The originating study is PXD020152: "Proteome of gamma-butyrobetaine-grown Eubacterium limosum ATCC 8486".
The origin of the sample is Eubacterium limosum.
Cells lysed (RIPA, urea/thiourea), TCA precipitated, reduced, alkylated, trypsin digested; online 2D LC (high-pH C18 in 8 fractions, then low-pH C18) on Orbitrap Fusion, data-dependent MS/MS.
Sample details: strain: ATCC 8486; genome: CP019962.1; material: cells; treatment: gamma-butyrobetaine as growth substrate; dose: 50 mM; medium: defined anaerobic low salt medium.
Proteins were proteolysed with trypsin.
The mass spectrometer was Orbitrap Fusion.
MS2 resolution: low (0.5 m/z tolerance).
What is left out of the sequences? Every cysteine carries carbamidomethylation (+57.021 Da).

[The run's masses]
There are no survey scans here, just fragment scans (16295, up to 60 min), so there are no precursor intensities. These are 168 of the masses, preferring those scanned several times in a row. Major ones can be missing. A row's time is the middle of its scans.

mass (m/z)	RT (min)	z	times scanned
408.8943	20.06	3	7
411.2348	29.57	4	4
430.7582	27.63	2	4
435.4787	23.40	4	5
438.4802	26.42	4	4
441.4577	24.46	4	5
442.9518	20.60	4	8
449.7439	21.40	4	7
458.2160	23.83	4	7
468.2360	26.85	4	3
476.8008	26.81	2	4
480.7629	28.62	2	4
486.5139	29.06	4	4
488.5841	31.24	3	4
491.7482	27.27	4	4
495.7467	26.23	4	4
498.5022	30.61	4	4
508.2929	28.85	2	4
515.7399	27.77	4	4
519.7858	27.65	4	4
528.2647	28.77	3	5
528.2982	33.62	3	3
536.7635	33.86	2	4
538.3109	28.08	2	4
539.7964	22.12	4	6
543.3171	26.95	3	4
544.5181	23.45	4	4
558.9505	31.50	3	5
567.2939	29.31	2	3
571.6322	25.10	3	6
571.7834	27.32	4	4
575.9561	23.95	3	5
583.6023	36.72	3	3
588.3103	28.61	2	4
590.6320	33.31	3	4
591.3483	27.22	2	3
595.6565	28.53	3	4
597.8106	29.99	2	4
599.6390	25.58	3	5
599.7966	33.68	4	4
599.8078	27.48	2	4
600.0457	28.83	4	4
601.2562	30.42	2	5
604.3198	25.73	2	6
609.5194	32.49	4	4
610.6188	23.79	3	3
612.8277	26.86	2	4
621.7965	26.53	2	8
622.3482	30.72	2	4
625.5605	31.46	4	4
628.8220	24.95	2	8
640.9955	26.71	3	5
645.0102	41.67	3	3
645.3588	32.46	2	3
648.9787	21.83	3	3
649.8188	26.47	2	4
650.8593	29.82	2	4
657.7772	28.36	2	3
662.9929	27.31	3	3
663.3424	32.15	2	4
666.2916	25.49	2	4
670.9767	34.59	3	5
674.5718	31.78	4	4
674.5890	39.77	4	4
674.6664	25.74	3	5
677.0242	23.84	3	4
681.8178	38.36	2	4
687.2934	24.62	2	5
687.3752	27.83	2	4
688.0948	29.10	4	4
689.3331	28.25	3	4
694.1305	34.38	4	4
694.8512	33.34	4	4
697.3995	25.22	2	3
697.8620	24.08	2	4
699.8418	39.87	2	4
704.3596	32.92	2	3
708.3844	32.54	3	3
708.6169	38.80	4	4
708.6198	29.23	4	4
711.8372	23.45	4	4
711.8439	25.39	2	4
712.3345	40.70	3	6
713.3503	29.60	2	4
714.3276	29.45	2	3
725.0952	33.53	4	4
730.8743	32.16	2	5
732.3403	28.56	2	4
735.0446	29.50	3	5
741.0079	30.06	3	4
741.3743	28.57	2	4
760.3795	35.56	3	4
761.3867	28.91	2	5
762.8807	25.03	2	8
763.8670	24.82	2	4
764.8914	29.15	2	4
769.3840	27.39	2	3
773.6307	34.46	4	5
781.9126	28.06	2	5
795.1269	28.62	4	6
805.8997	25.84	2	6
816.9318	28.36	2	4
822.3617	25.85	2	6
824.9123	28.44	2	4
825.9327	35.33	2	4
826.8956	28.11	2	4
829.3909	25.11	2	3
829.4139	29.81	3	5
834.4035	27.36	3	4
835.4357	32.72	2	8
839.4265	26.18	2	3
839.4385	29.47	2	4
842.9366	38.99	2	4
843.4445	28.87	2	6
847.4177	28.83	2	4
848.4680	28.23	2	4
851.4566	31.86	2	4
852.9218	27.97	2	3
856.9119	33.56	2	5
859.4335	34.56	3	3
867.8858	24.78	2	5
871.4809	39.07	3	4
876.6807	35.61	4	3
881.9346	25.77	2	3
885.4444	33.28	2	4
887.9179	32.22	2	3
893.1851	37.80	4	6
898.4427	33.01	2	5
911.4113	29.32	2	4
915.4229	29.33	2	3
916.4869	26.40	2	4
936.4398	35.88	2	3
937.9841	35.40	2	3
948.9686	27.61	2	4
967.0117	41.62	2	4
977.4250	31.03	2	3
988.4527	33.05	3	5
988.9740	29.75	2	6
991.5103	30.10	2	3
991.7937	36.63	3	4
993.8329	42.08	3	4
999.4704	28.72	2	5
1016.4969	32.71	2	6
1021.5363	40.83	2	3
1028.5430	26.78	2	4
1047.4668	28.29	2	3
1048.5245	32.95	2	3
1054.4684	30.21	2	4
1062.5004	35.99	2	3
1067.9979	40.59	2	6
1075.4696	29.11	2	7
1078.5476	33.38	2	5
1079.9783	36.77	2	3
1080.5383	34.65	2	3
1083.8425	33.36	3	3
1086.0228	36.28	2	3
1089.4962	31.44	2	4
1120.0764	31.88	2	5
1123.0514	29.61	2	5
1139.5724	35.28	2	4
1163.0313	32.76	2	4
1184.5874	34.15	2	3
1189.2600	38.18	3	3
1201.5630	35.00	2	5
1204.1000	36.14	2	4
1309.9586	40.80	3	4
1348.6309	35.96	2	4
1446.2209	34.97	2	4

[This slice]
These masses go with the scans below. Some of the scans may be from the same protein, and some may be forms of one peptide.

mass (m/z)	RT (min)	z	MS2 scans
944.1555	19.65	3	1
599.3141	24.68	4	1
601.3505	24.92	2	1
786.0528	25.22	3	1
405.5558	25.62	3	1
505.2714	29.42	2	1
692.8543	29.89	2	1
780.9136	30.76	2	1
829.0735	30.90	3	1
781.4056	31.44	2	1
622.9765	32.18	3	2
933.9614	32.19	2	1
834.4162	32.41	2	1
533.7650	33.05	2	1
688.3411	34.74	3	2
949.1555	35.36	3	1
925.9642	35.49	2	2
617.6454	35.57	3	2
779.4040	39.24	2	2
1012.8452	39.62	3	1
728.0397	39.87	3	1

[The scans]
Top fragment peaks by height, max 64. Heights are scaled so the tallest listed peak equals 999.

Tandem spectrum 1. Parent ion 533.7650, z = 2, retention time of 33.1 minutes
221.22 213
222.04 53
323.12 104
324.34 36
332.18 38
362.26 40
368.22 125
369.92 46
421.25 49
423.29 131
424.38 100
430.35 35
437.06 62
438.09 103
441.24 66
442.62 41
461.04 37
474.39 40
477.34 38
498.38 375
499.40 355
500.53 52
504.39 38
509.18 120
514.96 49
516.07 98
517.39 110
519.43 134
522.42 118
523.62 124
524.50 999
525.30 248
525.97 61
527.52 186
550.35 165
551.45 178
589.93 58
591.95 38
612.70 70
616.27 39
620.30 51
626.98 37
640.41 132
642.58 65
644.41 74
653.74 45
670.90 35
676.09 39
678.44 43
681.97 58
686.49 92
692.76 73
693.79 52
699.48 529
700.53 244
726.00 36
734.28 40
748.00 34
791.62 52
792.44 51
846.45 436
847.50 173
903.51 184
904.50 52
Ranked matches: {"YGFYIFEK": "98%"}
Protein: Carbamoyl-phosphate synthase large subunit (B2M23_10800, A0AAC9QUL6)
Assigned peaks:
221.22 b2
368.22 b3
423.29 y3
519.43 y4-17
524.50 precursor-18^2
644.41 b5
699.48 y5
700.53 y5 M+1
846.45 y6
847.50 y6 M+1
903.51 y7
904.50 y7 M+1

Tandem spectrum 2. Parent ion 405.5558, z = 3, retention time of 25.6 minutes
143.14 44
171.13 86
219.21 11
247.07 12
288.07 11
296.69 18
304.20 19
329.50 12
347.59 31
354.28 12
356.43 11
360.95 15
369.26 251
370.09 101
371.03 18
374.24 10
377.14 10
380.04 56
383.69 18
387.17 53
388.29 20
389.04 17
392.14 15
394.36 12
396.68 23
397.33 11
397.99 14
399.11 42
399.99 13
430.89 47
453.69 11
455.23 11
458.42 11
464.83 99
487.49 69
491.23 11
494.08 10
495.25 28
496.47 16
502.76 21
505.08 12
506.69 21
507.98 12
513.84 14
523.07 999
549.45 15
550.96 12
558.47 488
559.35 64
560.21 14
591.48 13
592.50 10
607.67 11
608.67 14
Ranked matches: {"VAAIHDISGFGK": "99%"}
Protein: pyridoxal kinase (B2M23_18335, A0AAC9QX33)
Assigned peaks:
143.14 a2
171.13 b2
430.89 y8^2
487.49 y9^2
495.25 y5
523.07 y10^2
558.47 y11^2

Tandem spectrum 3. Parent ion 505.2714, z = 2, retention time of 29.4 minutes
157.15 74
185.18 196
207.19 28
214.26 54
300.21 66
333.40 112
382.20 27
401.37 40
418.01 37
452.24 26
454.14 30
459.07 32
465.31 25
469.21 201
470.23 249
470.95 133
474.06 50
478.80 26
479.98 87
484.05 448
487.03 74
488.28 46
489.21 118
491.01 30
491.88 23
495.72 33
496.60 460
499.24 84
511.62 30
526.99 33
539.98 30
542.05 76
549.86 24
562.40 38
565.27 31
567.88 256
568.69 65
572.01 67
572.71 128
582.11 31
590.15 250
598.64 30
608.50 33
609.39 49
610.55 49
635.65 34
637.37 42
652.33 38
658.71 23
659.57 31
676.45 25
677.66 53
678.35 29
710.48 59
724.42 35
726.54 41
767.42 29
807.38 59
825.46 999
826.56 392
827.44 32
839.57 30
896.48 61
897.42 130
Ranked matches: {"LADTYLWK": "98%"}
Protein: Transcriptional regulator (B2M23_04830, A0AAC9QSI1)
Assigned peaks:
157.15 a2
185.18 b2
300.21 b3
333.40 y2
401.37 b4
496.60 precursor-18^2
609.39 y4
710.48 y5
807.38 y6-18
825.46 y6
826.56 y6 M+1
896.48 y7

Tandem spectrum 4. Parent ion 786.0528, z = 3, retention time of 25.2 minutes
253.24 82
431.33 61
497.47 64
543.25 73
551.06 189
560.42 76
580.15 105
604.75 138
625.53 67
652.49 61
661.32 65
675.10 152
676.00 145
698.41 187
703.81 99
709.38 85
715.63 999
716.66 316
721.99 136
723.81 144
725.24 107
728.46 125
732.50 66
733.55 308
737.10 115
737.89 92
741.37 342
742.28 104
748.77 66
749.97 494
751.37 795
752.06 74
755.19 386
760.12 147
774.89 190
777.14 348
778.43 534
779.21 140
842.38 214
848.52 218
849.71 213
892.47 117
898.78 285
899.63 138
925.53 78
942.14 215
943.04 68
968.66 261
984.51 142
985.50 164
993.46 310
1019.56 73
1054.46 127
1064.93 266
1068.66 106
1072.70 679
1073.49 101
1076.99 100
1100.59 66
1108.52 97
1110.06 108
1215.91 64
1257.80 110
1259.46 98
Ranked matches: {"IVCTSLPEKLDDHPVTDSSSR": "99%"}
Protein: Carbamoyl-phosphate synthase large subunit (B2M23_10800, A0AAC9QUL6)
Assigned peaks:
543.25 b5-18
551.06 y10^2 or y5
652.49 y6
715.63 y19^3
748.77 y20^3
751.37 y7
755.19 b13^2
842.38 y15^2
848.52 y8
898.78 y16^2
942.14 y17^2
985.50 y9
1072.70 y19^2
1100.59 y10

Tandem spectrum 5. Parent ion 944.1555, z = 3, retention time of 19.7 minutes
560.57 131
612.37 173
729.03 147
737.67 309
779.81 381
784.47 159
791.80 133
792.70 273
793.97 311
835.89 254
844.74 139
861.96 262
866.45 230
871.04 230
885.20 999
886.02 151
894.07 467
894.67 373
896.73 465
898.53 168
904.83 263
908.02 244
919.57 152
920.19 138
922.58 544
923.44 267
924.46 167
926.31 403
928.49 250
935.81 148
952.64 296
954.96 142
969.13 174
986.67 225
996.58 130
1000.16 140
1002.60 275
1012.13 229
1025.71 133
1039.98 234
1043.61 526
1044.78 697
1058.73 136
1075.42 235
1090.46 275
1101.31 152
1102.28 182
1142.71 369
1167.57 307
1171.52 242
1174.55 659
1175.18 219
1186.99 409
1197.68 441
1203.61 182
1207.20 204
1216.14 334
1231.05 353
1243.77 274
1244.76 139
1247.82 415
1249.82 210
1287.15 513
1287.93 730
Ranked matches: {"IPGHIELLGEGMPEITVGCTIEIIHT at M+1": "90%"}
Protein: PTS glucitol/sorbitol transporter subunit IIA (B2M23_04060, A0A0U2MC79)
Assigned peaks:
612.37 y5
737.67 b14^2
793.97 b15^2
844.74 b16^2
894.07 b17^2
922.58 b18^2
986.67 y8
1002.60 b19^2
1025.71 y9-18
1043.61 y9
1142.71 y10
1174.55 b22^2
1231.05 b23^2
1243.77 y11
1244.76 y11 M+1
1247.82 b12
1287.15 b24^2

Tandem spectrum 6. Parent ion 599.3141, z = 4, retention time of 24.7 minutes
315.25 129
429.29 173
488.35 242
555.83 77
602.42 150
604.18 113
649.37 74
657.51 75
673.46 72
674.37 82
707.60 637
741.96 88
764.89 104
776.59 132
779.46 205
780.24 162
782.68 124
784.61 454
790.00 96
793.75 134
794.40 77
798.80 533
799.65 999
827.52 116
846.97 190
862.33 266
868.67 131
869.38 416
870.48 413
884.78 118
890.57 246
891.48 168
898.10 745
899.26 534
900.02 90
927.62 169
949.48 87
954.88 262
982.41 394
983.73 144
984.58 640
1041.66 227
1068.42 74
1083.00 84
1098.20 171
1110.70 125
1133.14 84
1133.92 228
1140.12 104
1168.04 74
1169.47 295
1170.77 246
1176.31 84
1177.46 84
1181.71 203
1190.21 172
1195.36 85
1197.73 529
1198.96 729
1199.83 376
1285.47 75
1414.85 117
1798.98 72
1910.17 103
Ranked matches: no reliable match

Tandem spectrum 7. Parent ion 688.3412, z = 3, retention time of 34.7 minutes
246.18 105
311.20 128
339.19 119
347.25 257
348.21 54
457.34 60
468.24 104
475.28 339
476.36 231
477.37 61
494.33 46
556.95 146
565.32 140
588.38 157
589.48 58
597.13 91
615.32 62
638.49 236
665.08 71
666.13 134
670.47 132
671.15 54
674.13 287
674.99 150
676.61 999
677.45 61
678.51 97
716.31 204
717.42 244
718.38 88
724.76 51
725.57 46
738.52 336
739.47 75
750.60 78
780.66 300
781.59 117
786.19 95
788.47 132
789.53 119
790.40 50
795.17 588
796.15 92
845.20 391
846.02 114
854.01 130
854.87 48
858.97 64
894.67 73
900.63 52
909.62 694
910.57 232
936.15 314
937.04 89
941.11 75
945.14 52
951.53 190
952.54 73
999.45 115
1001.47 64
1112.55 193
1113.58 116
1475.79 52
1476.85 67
Ranked matches: {"EGAVEETPWIYAELQTAR": "99%"}
Protein: Toll/interleukin-1 receptor domain-containing protein (B2M23_09290, A0AAC9W2I4)
Assigned peaks:
246.18 y2
339.19 b4-18
347.25 y3
457.34 y4-18
468.24 b5-18
475.28 y4
556.95 b10^2
588.38 y5
589.48 y5 M+1
615.32 b6
638.49 b11^2
665.08 b12-18^2
674.13 b12^2
716.31 b7
717.42 y6
718.38 y6 M+1
724.76 y12^2
738.52 b13^2
780.66 y13-18^2
786.19 b14-18^2
788.47 y7
795.17 b14^2
854.01 y14^2
858.97 b15^2
894.67 y15-18^2
900.63 b16-18^2
909.62 b16^2
936.15 b17-18^2
945.14 b17^2
951.53 y8
952.54 y8 M+1
999.45 b9
1112.55 b10
1113.58 b10 M+1
1475.79 b13

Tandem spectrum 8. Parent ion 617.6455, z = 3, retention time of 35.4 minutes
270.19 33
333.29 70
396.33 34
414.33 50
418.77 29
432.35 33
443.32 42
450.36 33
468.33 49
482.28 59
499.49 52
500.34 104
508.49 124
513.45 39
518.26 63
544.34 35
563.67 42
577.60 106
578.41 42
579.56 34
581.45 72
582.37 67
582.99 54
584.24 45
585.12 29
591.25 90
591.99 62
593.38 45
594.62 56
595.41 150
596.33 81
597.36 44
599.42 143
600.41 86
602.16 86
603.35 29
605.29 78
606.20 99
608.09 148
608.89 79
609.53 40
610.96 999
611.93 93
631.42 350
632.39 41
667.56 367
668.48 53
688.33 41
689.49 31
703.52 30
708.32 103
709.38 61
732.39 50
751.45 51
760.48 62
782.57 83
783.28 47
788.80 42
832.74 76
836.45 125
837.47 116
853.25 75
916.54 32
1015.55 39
Ranked matches: {"STVTEIGPMVQDFIGEK": "99%"}
Protein: PTS glucitol/sorbitol transporter subunit IIA (B2M23_04060, A0A0U2MC79)
Assigned peaks:
270.19 b3-18
333.29 y3
468.33 y8^2
500.34 b5-18
508.49 b10^2
518.26 b5
593.38 y5
610.96 y11^2
631.42 b6
632.39 b6 M+1
667.56 y12^2
688.33 b7
708.32 y6
709.38 y6 M+1
782.57 y14^2
836.45 y7
916.54 b9
1015.55 b10

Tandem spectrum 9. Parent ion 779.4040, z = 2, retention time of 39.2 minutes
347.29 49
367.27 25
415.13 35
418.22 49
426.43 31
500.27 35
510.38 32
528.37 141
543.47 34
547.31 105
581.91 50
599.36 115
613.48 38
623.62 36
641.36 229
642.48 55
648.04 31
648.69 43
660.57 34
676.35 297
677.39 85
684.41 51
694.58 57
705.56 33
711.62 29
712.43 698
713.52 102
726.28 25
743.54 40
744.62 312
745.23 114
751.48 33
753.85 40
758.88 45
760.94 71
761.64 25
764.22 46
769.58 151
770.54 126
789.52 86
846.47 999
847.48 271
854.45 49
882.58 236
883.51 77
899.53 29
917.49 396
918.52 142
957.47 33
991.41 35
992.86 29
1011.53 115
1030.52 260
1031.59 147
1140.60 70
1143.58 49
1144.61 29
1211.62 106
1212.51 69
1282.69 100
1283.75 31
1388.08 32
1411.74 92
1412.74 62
Ranked matches: {"GIDEIIAGIEEAAEK": "99%"}
Protein: Transcriptional regulator (B2M23_04830, A0AAC9QSI1)
Assigned peaks:
347.29 y3
415.13 b4
418.22 y4
500.27 a5
510.38 b5-18
528.37 b5
547.31 y5
613.48 a6
641.36 b6
642.48 b6 M+1
676.35 y6
677.39 y6 M+1
684.41 a7
712.43 b7
713.52 b7 M+1
751.48 b8-18
769.58 b8
789.52 y7
846.47 y8
847.48 y8 M+1
882.58 b9
883.51 b9 M+1
899.53 y9-18
917.49 y9
918.52 y9 M+1
1011.53 b10
1030.52 y10
1031.59 y10 M+1
1140.60 b11
1143.58 y11
1144.61 y11 M+1
1211.62 b12
1212.51 b12 M+1
1282.69 b13
1283.75 b13 M+1
1411.74 b14
1412.74 b14 M+1

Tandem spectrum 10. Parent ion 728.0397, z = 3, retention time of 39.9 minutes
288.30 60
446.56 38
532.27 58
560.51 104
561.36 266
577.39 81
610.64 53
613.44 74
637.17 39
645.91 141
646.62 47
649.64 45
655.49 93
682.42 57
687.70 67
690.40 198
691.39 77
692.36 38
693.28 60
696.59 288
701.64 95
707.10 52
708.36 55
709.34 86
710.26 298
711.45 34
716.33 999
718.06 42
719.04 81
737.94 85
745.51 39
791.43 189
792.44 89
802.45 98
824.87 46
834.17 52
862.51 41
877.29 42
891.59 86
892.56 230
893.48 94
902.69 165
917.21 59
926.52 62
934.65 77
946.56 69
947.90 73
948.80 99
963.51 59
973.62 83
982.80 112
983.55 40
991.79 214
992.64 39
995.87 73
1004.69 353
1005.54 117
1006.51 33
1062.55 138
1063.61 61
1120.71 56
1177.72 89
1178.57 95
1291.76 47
Ranked matches: {"SLLDSTQFAVDLTTECILR": "99%"}
Protein: pyridoxal kinase (B2M23_18335, A0AAC9QX33)
Assigned peaks:
288.30 y2
561.36 y4
645.91 y11^2 or b12^2
690.40 y5
691.39 y5 M+1
696.59 b13^2
737.94 b14-18^2
745.51 b7
791.43 y6
792.44 y6 M+1
802.45 b15-18^2
834.17 y14^2
891.59 b16^2
892.56 y7 or b8
947.90 b17^2
963.51 b9
991.79 y17^2
1004.69 b18^2
1005.54 y8
1006.51 y8 M+1
1062.55 b10
1063.61 b10 M+1
1120.71 y9
1177.72 b11

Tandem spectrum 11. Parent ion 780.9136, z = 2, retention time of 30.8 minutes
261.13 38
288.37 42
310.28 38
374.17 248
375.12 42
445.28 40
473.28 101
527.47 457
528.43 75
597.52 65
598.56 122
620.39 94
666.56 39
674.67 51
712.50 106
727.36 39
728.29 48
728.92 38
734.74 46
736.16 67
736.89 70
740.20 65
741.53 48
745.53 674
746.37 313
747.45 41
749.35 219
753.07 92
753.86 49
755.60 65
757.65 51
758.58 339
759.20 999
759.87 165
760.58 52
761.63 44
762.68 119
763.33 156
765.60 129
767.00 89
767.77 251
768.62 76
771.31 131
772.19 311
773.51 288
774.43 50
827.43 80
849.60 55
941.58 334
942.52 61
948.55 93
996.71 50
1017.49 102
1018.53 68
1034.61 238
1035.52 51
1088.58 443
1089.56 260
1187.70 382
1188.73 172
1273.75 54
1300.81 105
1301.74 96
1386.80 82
Ranked matches: {"M(+15.99)IIVFNDNAPAALR": "99%"}
Protein: PTS glucitol/sorbitol transporter subunit IIA (B2M23_04060, A0A0U2MC79)
Assigned peaks:
261.13 b2
288.37 y2
374.17 b3
375.12 b3 M+1
445.28 a4
473.28 b4
527.47 y5
528.43 y5 M+1
598.56 y6
620.39 b5
712.50 y7
772.19 precursor-18^2
827.43 y8
849.60 b7
941.58 y9
942.52 y9 M+1
1017.49 b9-17
1018.53 b9-17 M+1
1034.61 b9
1035.52 b9 M+1
1088.58 y10
1089.56 y10 M+1
1187.70 y11
1188.73 y11 M+1
1273.75 b12
1300.81 y12
1301.74 y12 M+1
1386.80 b13

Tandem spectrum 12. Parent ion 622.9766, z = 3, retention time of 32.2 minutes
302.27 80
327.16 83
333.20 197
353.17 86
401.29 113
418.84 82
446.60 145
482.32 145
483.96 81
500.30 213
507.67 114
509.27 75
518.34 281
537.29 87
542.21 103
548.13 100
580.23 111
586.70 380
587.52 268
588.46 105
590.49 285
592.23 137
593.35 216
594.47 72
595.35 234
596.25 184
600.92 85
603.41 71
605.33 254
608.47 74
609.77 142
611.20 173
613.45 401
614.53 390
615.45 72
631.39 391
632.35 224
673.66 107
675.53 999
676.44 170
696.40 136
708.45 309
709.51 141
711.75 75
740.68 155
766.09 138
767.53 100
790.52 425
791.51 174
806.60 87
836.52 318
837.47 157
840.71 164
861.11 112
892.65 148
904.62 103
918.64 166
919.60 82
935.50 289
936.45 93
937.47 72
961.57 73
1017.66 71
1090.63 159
Compared with scan 8, this peptide measures about 15.99 Da heavier. Shared peaks include scan 8's b5, b6, y3, y5, y6 and y7. Shifted by that mass, divided by the ion's charge: that scan's y12^2 to 675.53, y14^2 to 790.52.
Ranked matches: {"STVTEIGPM(+15.99)VQDFIGEK": "99%"}
Protein: PTS glucitol/sorbitol transporter subunit IIA (B2M23_04060, A0A0U2MC79)
Assigned peaks:
333.20 y3
418.84 y7^2
500.30 b5-18
518.34 b5
590.49 y10^2
593.35 y5
594.47 y5 M+1
603.41 a6
613.45 b6-18
631.39 b6
675.53 y12^2
708.45 y6
709.51 y6 M+1
790.52 y14^2
836.52 y7
837.47 y7 M+1
861.11 b16^2
935.50 y8
936.45 y8 M+1

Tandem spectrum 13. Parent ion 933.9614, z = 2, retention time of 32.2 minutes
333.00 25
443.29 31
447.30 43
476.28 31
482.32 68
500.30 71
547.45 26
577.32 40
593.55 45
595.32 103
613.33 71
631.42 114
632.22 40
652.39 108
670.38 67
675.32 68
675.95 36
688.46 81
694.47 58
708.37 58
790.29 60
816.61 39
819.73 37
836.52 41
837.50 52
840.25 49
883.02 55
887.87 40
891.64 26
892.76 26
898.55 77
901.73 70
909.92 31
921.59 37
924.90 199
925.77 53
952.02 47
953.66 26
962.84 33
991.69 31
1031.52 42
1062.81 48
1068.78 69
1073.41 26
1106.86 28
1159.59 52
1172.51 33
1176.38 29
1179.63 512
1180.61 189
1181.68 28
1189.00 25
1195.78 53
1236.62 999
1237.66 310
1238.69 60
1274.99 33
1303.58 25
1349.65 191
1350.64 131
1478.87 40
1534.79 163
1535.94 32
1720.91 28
Same neutral mass as scan 12, at another charge and at about the same time. Shared peaks include scan 12's b6, y6 and y7.
Ranked matches: {"STVTEIGPM(+15.99)VQDFIGEK": "99%"}
Protein: PTS glucitol/sorbitol transporter subunit IIA (B2M23_04060, A0A0U2MC79)
Assigned peaks:
500.30 b5-18
613.33 b6-18
631.42 b6
632.22 b6 M+1
670.38 b7-18
688.46 b7
708.37 y6
836.52 y7
924.90 precursor-18^2
1031.52 b10
1159.59 b11
1179.63 y10
1180.61 y10 M+1
1236.62 y11
1237.66 y11 M+1
1349.65 y12
1350.64 y12 M+1
1478.87 y13
1534.79 b14
1535.94 b14 M+1
1720.91 b16

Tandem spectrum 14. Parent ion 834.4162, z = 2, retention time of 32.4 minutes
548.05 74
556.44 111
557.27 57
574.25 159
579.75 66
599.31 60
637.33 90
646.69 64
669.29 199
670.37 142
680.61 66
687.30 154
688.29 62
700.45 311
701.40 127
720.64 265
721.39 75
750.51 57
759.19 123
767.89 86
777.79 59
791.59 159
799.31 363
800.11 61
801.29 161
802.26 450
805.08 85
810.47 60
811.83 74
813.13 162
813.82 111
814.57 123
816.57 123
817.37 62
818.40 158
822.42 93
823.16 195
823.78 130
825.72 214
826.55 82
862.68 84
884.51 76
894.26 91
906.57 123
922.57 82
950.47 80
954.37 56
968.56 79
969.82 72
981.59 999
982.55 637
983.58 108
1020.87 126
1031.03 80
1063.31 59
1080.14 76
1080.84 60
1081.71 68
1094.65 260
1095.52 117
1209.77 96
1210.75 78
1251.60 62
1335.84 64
Ranked matches: {"DLTEDLPAITEHWK": "99%"}
Protein: pyridoxal kinase (B2M23_18335, A0AAC9QX33)
Assigned peaks:
548.05 y9^2
574.25 b5
599.31 y4
669.29 b6-18
687.30 b6
688.29 b6 M+1
700.45 y5
701.40 y5 M+1
720.64 y12^2
825.72 precursor-18^2
884.51 y7
950.47 b9-18
968.56 b9
981.59 y8
982.55 y8 M+1
1094.65 y9
1095.52 y9 M+1
1209.77 y10
1210.75 y10 M+1

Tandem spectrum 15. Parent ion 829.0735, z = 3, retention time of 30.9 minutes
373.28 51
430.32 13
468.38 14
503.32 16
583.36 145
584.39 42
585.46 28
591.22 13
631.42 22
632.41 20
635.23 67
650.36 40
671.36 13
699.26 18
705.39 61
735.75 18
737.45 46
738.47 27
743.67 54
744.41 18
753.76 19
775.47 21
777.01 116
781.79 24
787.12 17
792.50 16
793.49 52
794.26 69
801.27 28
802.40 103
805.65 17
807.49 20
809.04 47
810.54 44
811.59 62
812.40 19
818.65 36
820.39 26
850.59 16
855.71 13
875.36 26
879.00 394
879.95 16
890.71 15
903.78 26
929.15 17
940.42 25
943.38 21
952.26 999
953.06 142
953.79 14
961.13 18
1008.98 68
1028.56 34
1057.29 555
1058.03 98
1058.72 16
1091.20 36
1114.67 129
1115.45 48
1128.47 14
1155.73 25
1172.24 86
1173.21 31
Ranked matches: {"AADDPIPGFMEGDAATRPQDVALK": "99%"}
Protein: Carbamoyl-phosphate synthase large subunit (B2M23_10800, A0AAC9QUL6)
Assigned peaks:
373.28 b4
583.36 b6
584.39 b6 M+1
737.45 b8
738.47 b8 M+1
903.78 y17^2
952.26 y18^2
1028.56 b20^2
1057.29 y20^2
1114.67 y21^2
1172.24 y22^2

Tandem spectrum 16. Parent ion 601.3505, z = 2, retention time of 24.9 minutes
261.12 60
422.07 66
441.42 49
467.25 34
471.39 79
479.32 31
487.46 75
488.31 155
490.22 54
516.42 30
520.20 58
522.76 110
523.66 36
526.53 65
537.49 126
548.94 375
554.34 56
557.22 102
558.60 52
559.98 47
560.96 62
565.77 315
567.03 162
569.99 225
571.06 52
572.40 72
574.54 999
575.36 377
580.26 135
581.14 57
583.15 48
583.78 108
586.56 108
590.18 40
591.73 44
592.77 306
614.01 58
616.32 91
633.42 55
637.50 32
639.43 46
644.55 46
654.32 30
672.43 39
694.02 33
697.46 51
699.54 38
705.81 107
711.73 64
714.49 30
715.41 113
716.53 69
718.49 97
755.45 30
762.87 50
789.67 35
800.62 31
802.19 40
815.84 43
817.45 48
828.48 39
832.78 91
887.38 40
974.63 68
Ranked matches: {"YPLIVKPTDR": "90%"}
Protein: Carbamoyl-phosphate synthase large subunit (B2M23_10800, A0AAC9QUL6)
Assigned peaks:
261.12 b2
487.46 b4
488.31 y4
586.56 b5
592.77 precursor-18^2
616.32 y5
714.49 b6
715.41 y6
716.53 y6 M+1
828.48 y7

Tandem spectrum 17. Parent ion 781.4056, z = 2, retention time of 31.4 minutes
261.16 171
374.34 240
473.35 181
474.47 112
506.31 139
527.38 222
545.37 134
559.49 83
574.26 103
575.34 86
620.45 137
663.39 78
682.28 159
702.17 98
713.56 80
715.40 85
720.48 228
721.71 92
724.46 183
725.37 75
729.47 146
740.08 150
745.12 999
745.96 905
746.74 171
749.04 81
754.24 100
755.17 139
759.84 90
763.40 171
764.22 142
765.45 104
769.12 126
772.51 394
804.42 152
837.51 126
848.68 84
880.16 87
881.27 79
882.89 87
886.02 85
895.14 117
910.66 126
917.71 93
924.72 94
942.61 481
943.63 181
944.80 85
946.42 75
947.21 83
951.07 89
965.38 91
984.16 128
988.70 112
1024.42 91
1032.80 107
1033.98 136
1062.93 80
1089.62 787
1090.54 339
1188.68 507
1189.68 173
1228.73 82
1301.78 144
Relative to scan 11, this peptide measures about 0.98 Da heavier. Recurring here: that scan's b2, b3, b4, b5 and y5.
Ranked matches: {"M(+15.99)IIVFNDN(+0.98)APAALR": "55%"}
Protein: PTS glucitol/sorbitol transporter subunit IIA (B2M23_04060, A0A0U2MC79), if the peptide is right
Assigned peaks:
261.16 b2
374.34 b3
473.35 b4
527.38 y5
545.37 y10^2
620.45 b5
713.56 y7
772.51 precursor-18^2
942.61 y9
943.63 y9 M+1
946.42 b8-18
1089.62 y10
1090.54 y10 M+1
1188.68 y11
1189.68 y11 M+1
1301.78 y12

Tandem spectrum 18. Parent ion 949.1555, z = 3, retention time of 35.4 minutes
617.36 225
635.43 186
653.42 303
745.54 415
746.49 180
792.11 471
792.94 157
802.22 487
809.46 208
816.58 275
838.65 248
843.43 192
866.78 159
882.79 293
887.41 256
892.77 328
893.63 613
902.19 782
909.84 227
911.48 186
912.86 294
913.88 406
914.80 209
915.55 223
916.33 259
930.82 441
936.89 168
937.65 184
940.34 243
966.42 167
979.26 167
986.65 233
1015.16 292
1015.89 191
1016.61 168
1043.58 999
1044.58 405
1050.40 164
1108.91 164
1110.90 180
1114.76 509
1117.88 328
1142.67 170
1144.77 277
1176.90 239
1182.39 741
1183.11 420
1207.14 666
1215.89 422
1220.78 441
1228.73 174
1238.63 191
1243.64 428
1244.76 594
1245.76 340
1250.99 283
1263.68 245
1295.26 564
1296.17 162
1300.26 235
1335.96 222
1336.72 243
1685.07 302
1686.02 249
Ranked matches: {"IPGHIELLGEGM(+15.99)PEITVGCTIEIIHT": "98%"}
Protein: PTS glucitol/sorbitol transporter subunit IIA (B2M23_04060, A0A0U2MC79)
Assigned peaks:
745.54 b14^2
792.11 y14^2
802.22 b15^2
843.43 b16-18^2
902.19 b17^2
909.84 b25^3
930.82 b18^2
986.65 y8
1043.58 y9
1044.58 y9 M+1
1117.88 b21^2
1142.67 y10
1182.39 b22^2
1238.63 b23^2
1243.64 y11
1263.68 b12
1295.26 b24^2

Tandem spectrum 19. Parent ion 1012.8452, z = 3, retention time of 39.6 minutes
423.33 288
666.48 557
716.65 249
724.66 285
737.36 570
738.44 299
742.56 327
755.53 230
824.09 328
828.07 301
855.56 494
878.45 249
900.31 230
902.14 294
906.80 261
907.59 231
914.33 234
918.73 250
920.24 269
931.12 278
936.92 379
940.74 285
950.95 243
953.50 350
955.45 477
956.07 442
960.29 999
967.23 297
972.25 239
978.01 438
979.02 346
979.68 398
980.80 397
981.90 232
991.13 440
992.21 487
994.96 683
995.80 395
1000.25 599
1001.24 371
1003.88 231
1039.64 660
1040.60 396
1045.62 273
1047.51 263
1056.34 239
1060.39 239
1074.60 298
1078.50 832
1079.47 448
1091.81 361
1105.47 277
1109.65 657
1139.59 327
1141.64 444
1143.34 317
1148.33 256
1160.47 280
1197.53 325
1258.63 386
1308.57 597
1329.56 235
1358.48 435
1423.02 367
Ranked matches: {"DIAVN(+0.98)DIIAIGGQEFVVTAVGSEANETFR": "65%", "DIAVNDIIAIGGQ(+0.98)EFVVTAVGSEANETFR": "5%"}
The fragments leave the site open.
Protein: PTS glucitol/sorbitol transporter subunit IIA (B2M23_04060, A0A0U2MC79), if the peptide is right
Assigned peaks, taking the likeliest candidate:
423.33 y3
666.48 y5
737.36 y6
738.44 y6 M+1
742.56 b7
855.56 b8
878.45 y16^2 or b17^2
920.24 b18-18^2
953.50 y8
1039.64 b10
1040.60 b10 M+1
1056.34 y20^2
1091.81 y21^2
1109.65 y10
1141.64 b23-18^2
1148.33 y22^2
1358.48 b27^2
1423.02 b28-18^2

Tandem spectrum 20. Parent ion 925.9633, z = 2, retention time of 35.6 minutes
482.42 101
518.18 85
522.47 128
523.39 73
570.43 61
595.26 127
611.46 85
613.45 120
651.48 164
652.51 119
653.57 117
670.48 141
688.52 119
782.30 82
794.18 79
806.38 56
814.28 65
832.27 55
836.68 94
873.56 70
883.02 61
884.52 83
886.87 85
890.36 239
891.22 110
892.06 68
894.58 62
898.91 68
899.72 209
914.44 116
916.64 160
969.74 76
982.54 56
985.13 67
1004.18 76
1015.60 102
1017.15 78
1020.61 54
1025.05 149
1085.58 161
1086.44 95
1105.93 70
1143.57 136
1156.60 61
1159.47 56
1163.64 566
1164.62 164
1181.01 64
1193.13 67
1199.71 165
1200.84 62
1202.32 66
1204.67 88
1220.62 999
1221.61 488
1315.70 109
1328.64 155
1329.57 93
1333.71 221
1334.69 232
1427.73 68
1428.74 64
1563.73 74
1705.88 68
The same neutral mass as scan 8, at another charge and at about the same time. Recurring here: that scan's b5, b7 and b10.
Ranked matches: {"STVTEIGPMVQDFIGEK": "99%"}
Protein: PTS glucitol/sorbitol transporter subunit IIA (B2M23_04060, A0A0U2MC79)
Assigned peaks:
518.18 b5
613.45 b6-18
670.48 b7-18
688.52 b7
873.56 y16-18^2
1015.60 b10
1143.57 b11
1163.64 y10
1164.62 y10 M+1
1220.62 y11
1221.61 y11 M+1
1315.70 y12-18
1333.71 y12
1334.69 y12 M+1
1563.73 y14

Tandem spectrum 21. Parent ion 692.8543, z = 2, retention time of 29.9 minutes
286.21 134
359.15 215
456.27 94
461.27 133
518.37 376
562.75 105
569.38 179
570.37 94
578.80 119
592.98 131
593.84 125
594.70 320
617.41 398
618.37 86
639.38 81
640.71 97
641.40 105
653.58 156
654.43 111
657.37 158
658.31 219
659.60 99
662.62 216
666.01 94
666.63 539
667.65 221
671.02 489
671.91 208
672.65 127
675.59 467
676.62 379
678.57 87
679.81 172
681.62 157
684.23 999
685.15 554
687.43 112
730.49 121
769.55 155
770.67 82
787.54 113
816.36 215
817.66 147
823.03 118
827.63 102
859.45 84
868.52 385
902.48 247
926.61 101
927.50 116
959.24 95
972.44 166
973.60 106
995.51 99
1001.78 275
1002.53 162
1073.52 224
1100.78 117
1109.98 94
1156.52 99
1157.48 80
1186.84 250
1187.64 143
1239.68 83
Ranked matches: {"VVLTGVYFDN(+0.98)EK": "35%"}
Protein: pyridoxal kinase (B2M23_18335, A0AAC9QX33), if the peptide is right
Assigned peaks:
569.38 b6
684.23 precursor-18^2
816.36 y6
972.44 y8
973.60 y8 M+1
1073.52 y9

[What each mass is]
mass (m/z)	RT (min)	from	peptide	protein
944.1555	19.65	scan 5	IPGHIELLGEGMPEITVGCTIEIIHT at M+1	PTS glucitol/sorbitol transporter subunit IIA (A0A0U2MC79)
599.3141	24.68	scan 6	unassigned	-
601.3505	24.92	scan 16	YPLIVKPTDR	Carbamoyl-phosphate synthase large subunit (A0AAC9QUL6)
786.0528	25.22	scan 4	IVCTSLPEKLDDHPVTDSSSR	Carbamoyl-phosphate synthase large subunit (A0AAC9QUL6)
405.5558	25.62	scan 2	VAAIHDISGFGK	pyridoxal kinase (A0AAC9QX33)
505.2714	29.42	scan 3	LADTYLWK	Transcriptional regulator (A0AAC9QSI1)
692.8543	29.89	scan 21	VVLTGVYFDN(+0.98)EK (only a guess)	pyridoxal kinase (A0AAC9QX33), if the peptide is right
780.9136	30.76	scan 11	M(+15.99)IIVFNDNAPAALR	PTS glucitol/sorbitol transporter subunit IIA (A0A0U2MC79)
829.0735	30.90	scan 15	AADDPIPGFMEGDAATRPQDVALK	Carbamoyl-phosphate synthase large subunit (A0AAC9QUL6)
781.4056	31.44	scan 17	M(+15.99)IIVFNDN(+0.98)APAALR (uncertain)	PTS glucitol/sorbitol transporter subunit IIA (A0A0U2MC79), if the peptide is right
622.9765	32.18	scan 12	STVTEIGPM(+15.99)VQDFIGEK	PTS glucitol/sorbitol transporter subunit IIA (A0A0U2MC79)
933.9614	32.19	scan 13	STVTEIGPM(+15.99)VQDFIGEK	PTS glucitol/sorbitol transporter subunit IIA (A0A0U2MC79)
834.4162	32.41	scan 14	DLTEDLPAITEHWK	pyridoxal kinase (A0AAC9QX33)
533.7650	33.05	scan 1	YGFYIFEK	Carbamoyl-phosphate synthase large subunit (A0AAC9QUL6)
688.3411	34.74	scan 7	EGAVEETPWIYAELQTAR	Toll/interleukin-1 receptor domain-containing protein (A0AAC9W2I4)
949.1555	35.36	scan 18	IPGHIELLGEGM(+15.99)PEITVGCTIEIIHT	PTS glucitol/sorbitol transporter subunit IIA (A0A0U2MC79)
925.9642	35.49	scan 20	STVTEIGPMVQDFIGEK	PTS glucitol/sorbitol transporter subunit IIA (A0A0U2MC79)
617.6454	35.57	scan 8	STVTEIGPMVQDFIGEK	PTS glucitol/sorbitol transporter subunit IIA (A0A0U2MC79)
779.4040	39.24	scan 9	GIDEIIAGIEEAAEK	Transcriptional regulator (A0AAC9QSI1)
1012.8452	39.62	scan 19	DIAVN(+0.98)DIIAIGGQEFVVTAVGSEANETFR (uncertain)	PTS glucitol/sorbitol transporter subunit IIA (A0A0U2MC79), if the peptide is right
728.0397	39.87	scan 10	SLLDSTQFAVDLTTECILR	pyridoxal kinase (A0AAC9QX33)

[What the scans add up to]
- Scans 1, 4, 15 and 16: 4 peptides of Carbamoyl-phosphate synthase large subunit (B2M23_10800, A0AAC9QUL6). These scans cover residues 113-146 and 340-368 of its 376 residues.
- Scans 2, 10 and 14: 3 peptides of pyridoxal kinase (B2M23_18335, A0AAC9QX33). These scans cover residues 15-26, 65-78 and 245-263 of its 291 residues. Scan 21 may belong here too.
- Scans 3 and 9: 2 peptides of Transcriptional regulator (B2M23_04830, A0AAC9QSI1). These scans cover residues 41-48 and 110-124 of its 128 residues.
- Scans 5, 8, 11, 12, 13, 18 and 20: 3 peptides of PTS glucitol/sorbitol transporter subunit IIA (B2M23_04060, A0A0U2MC79). These scans cover residues 5-35 and 94-119 of its 119 residues. Scans 17 and 19 may belong here too.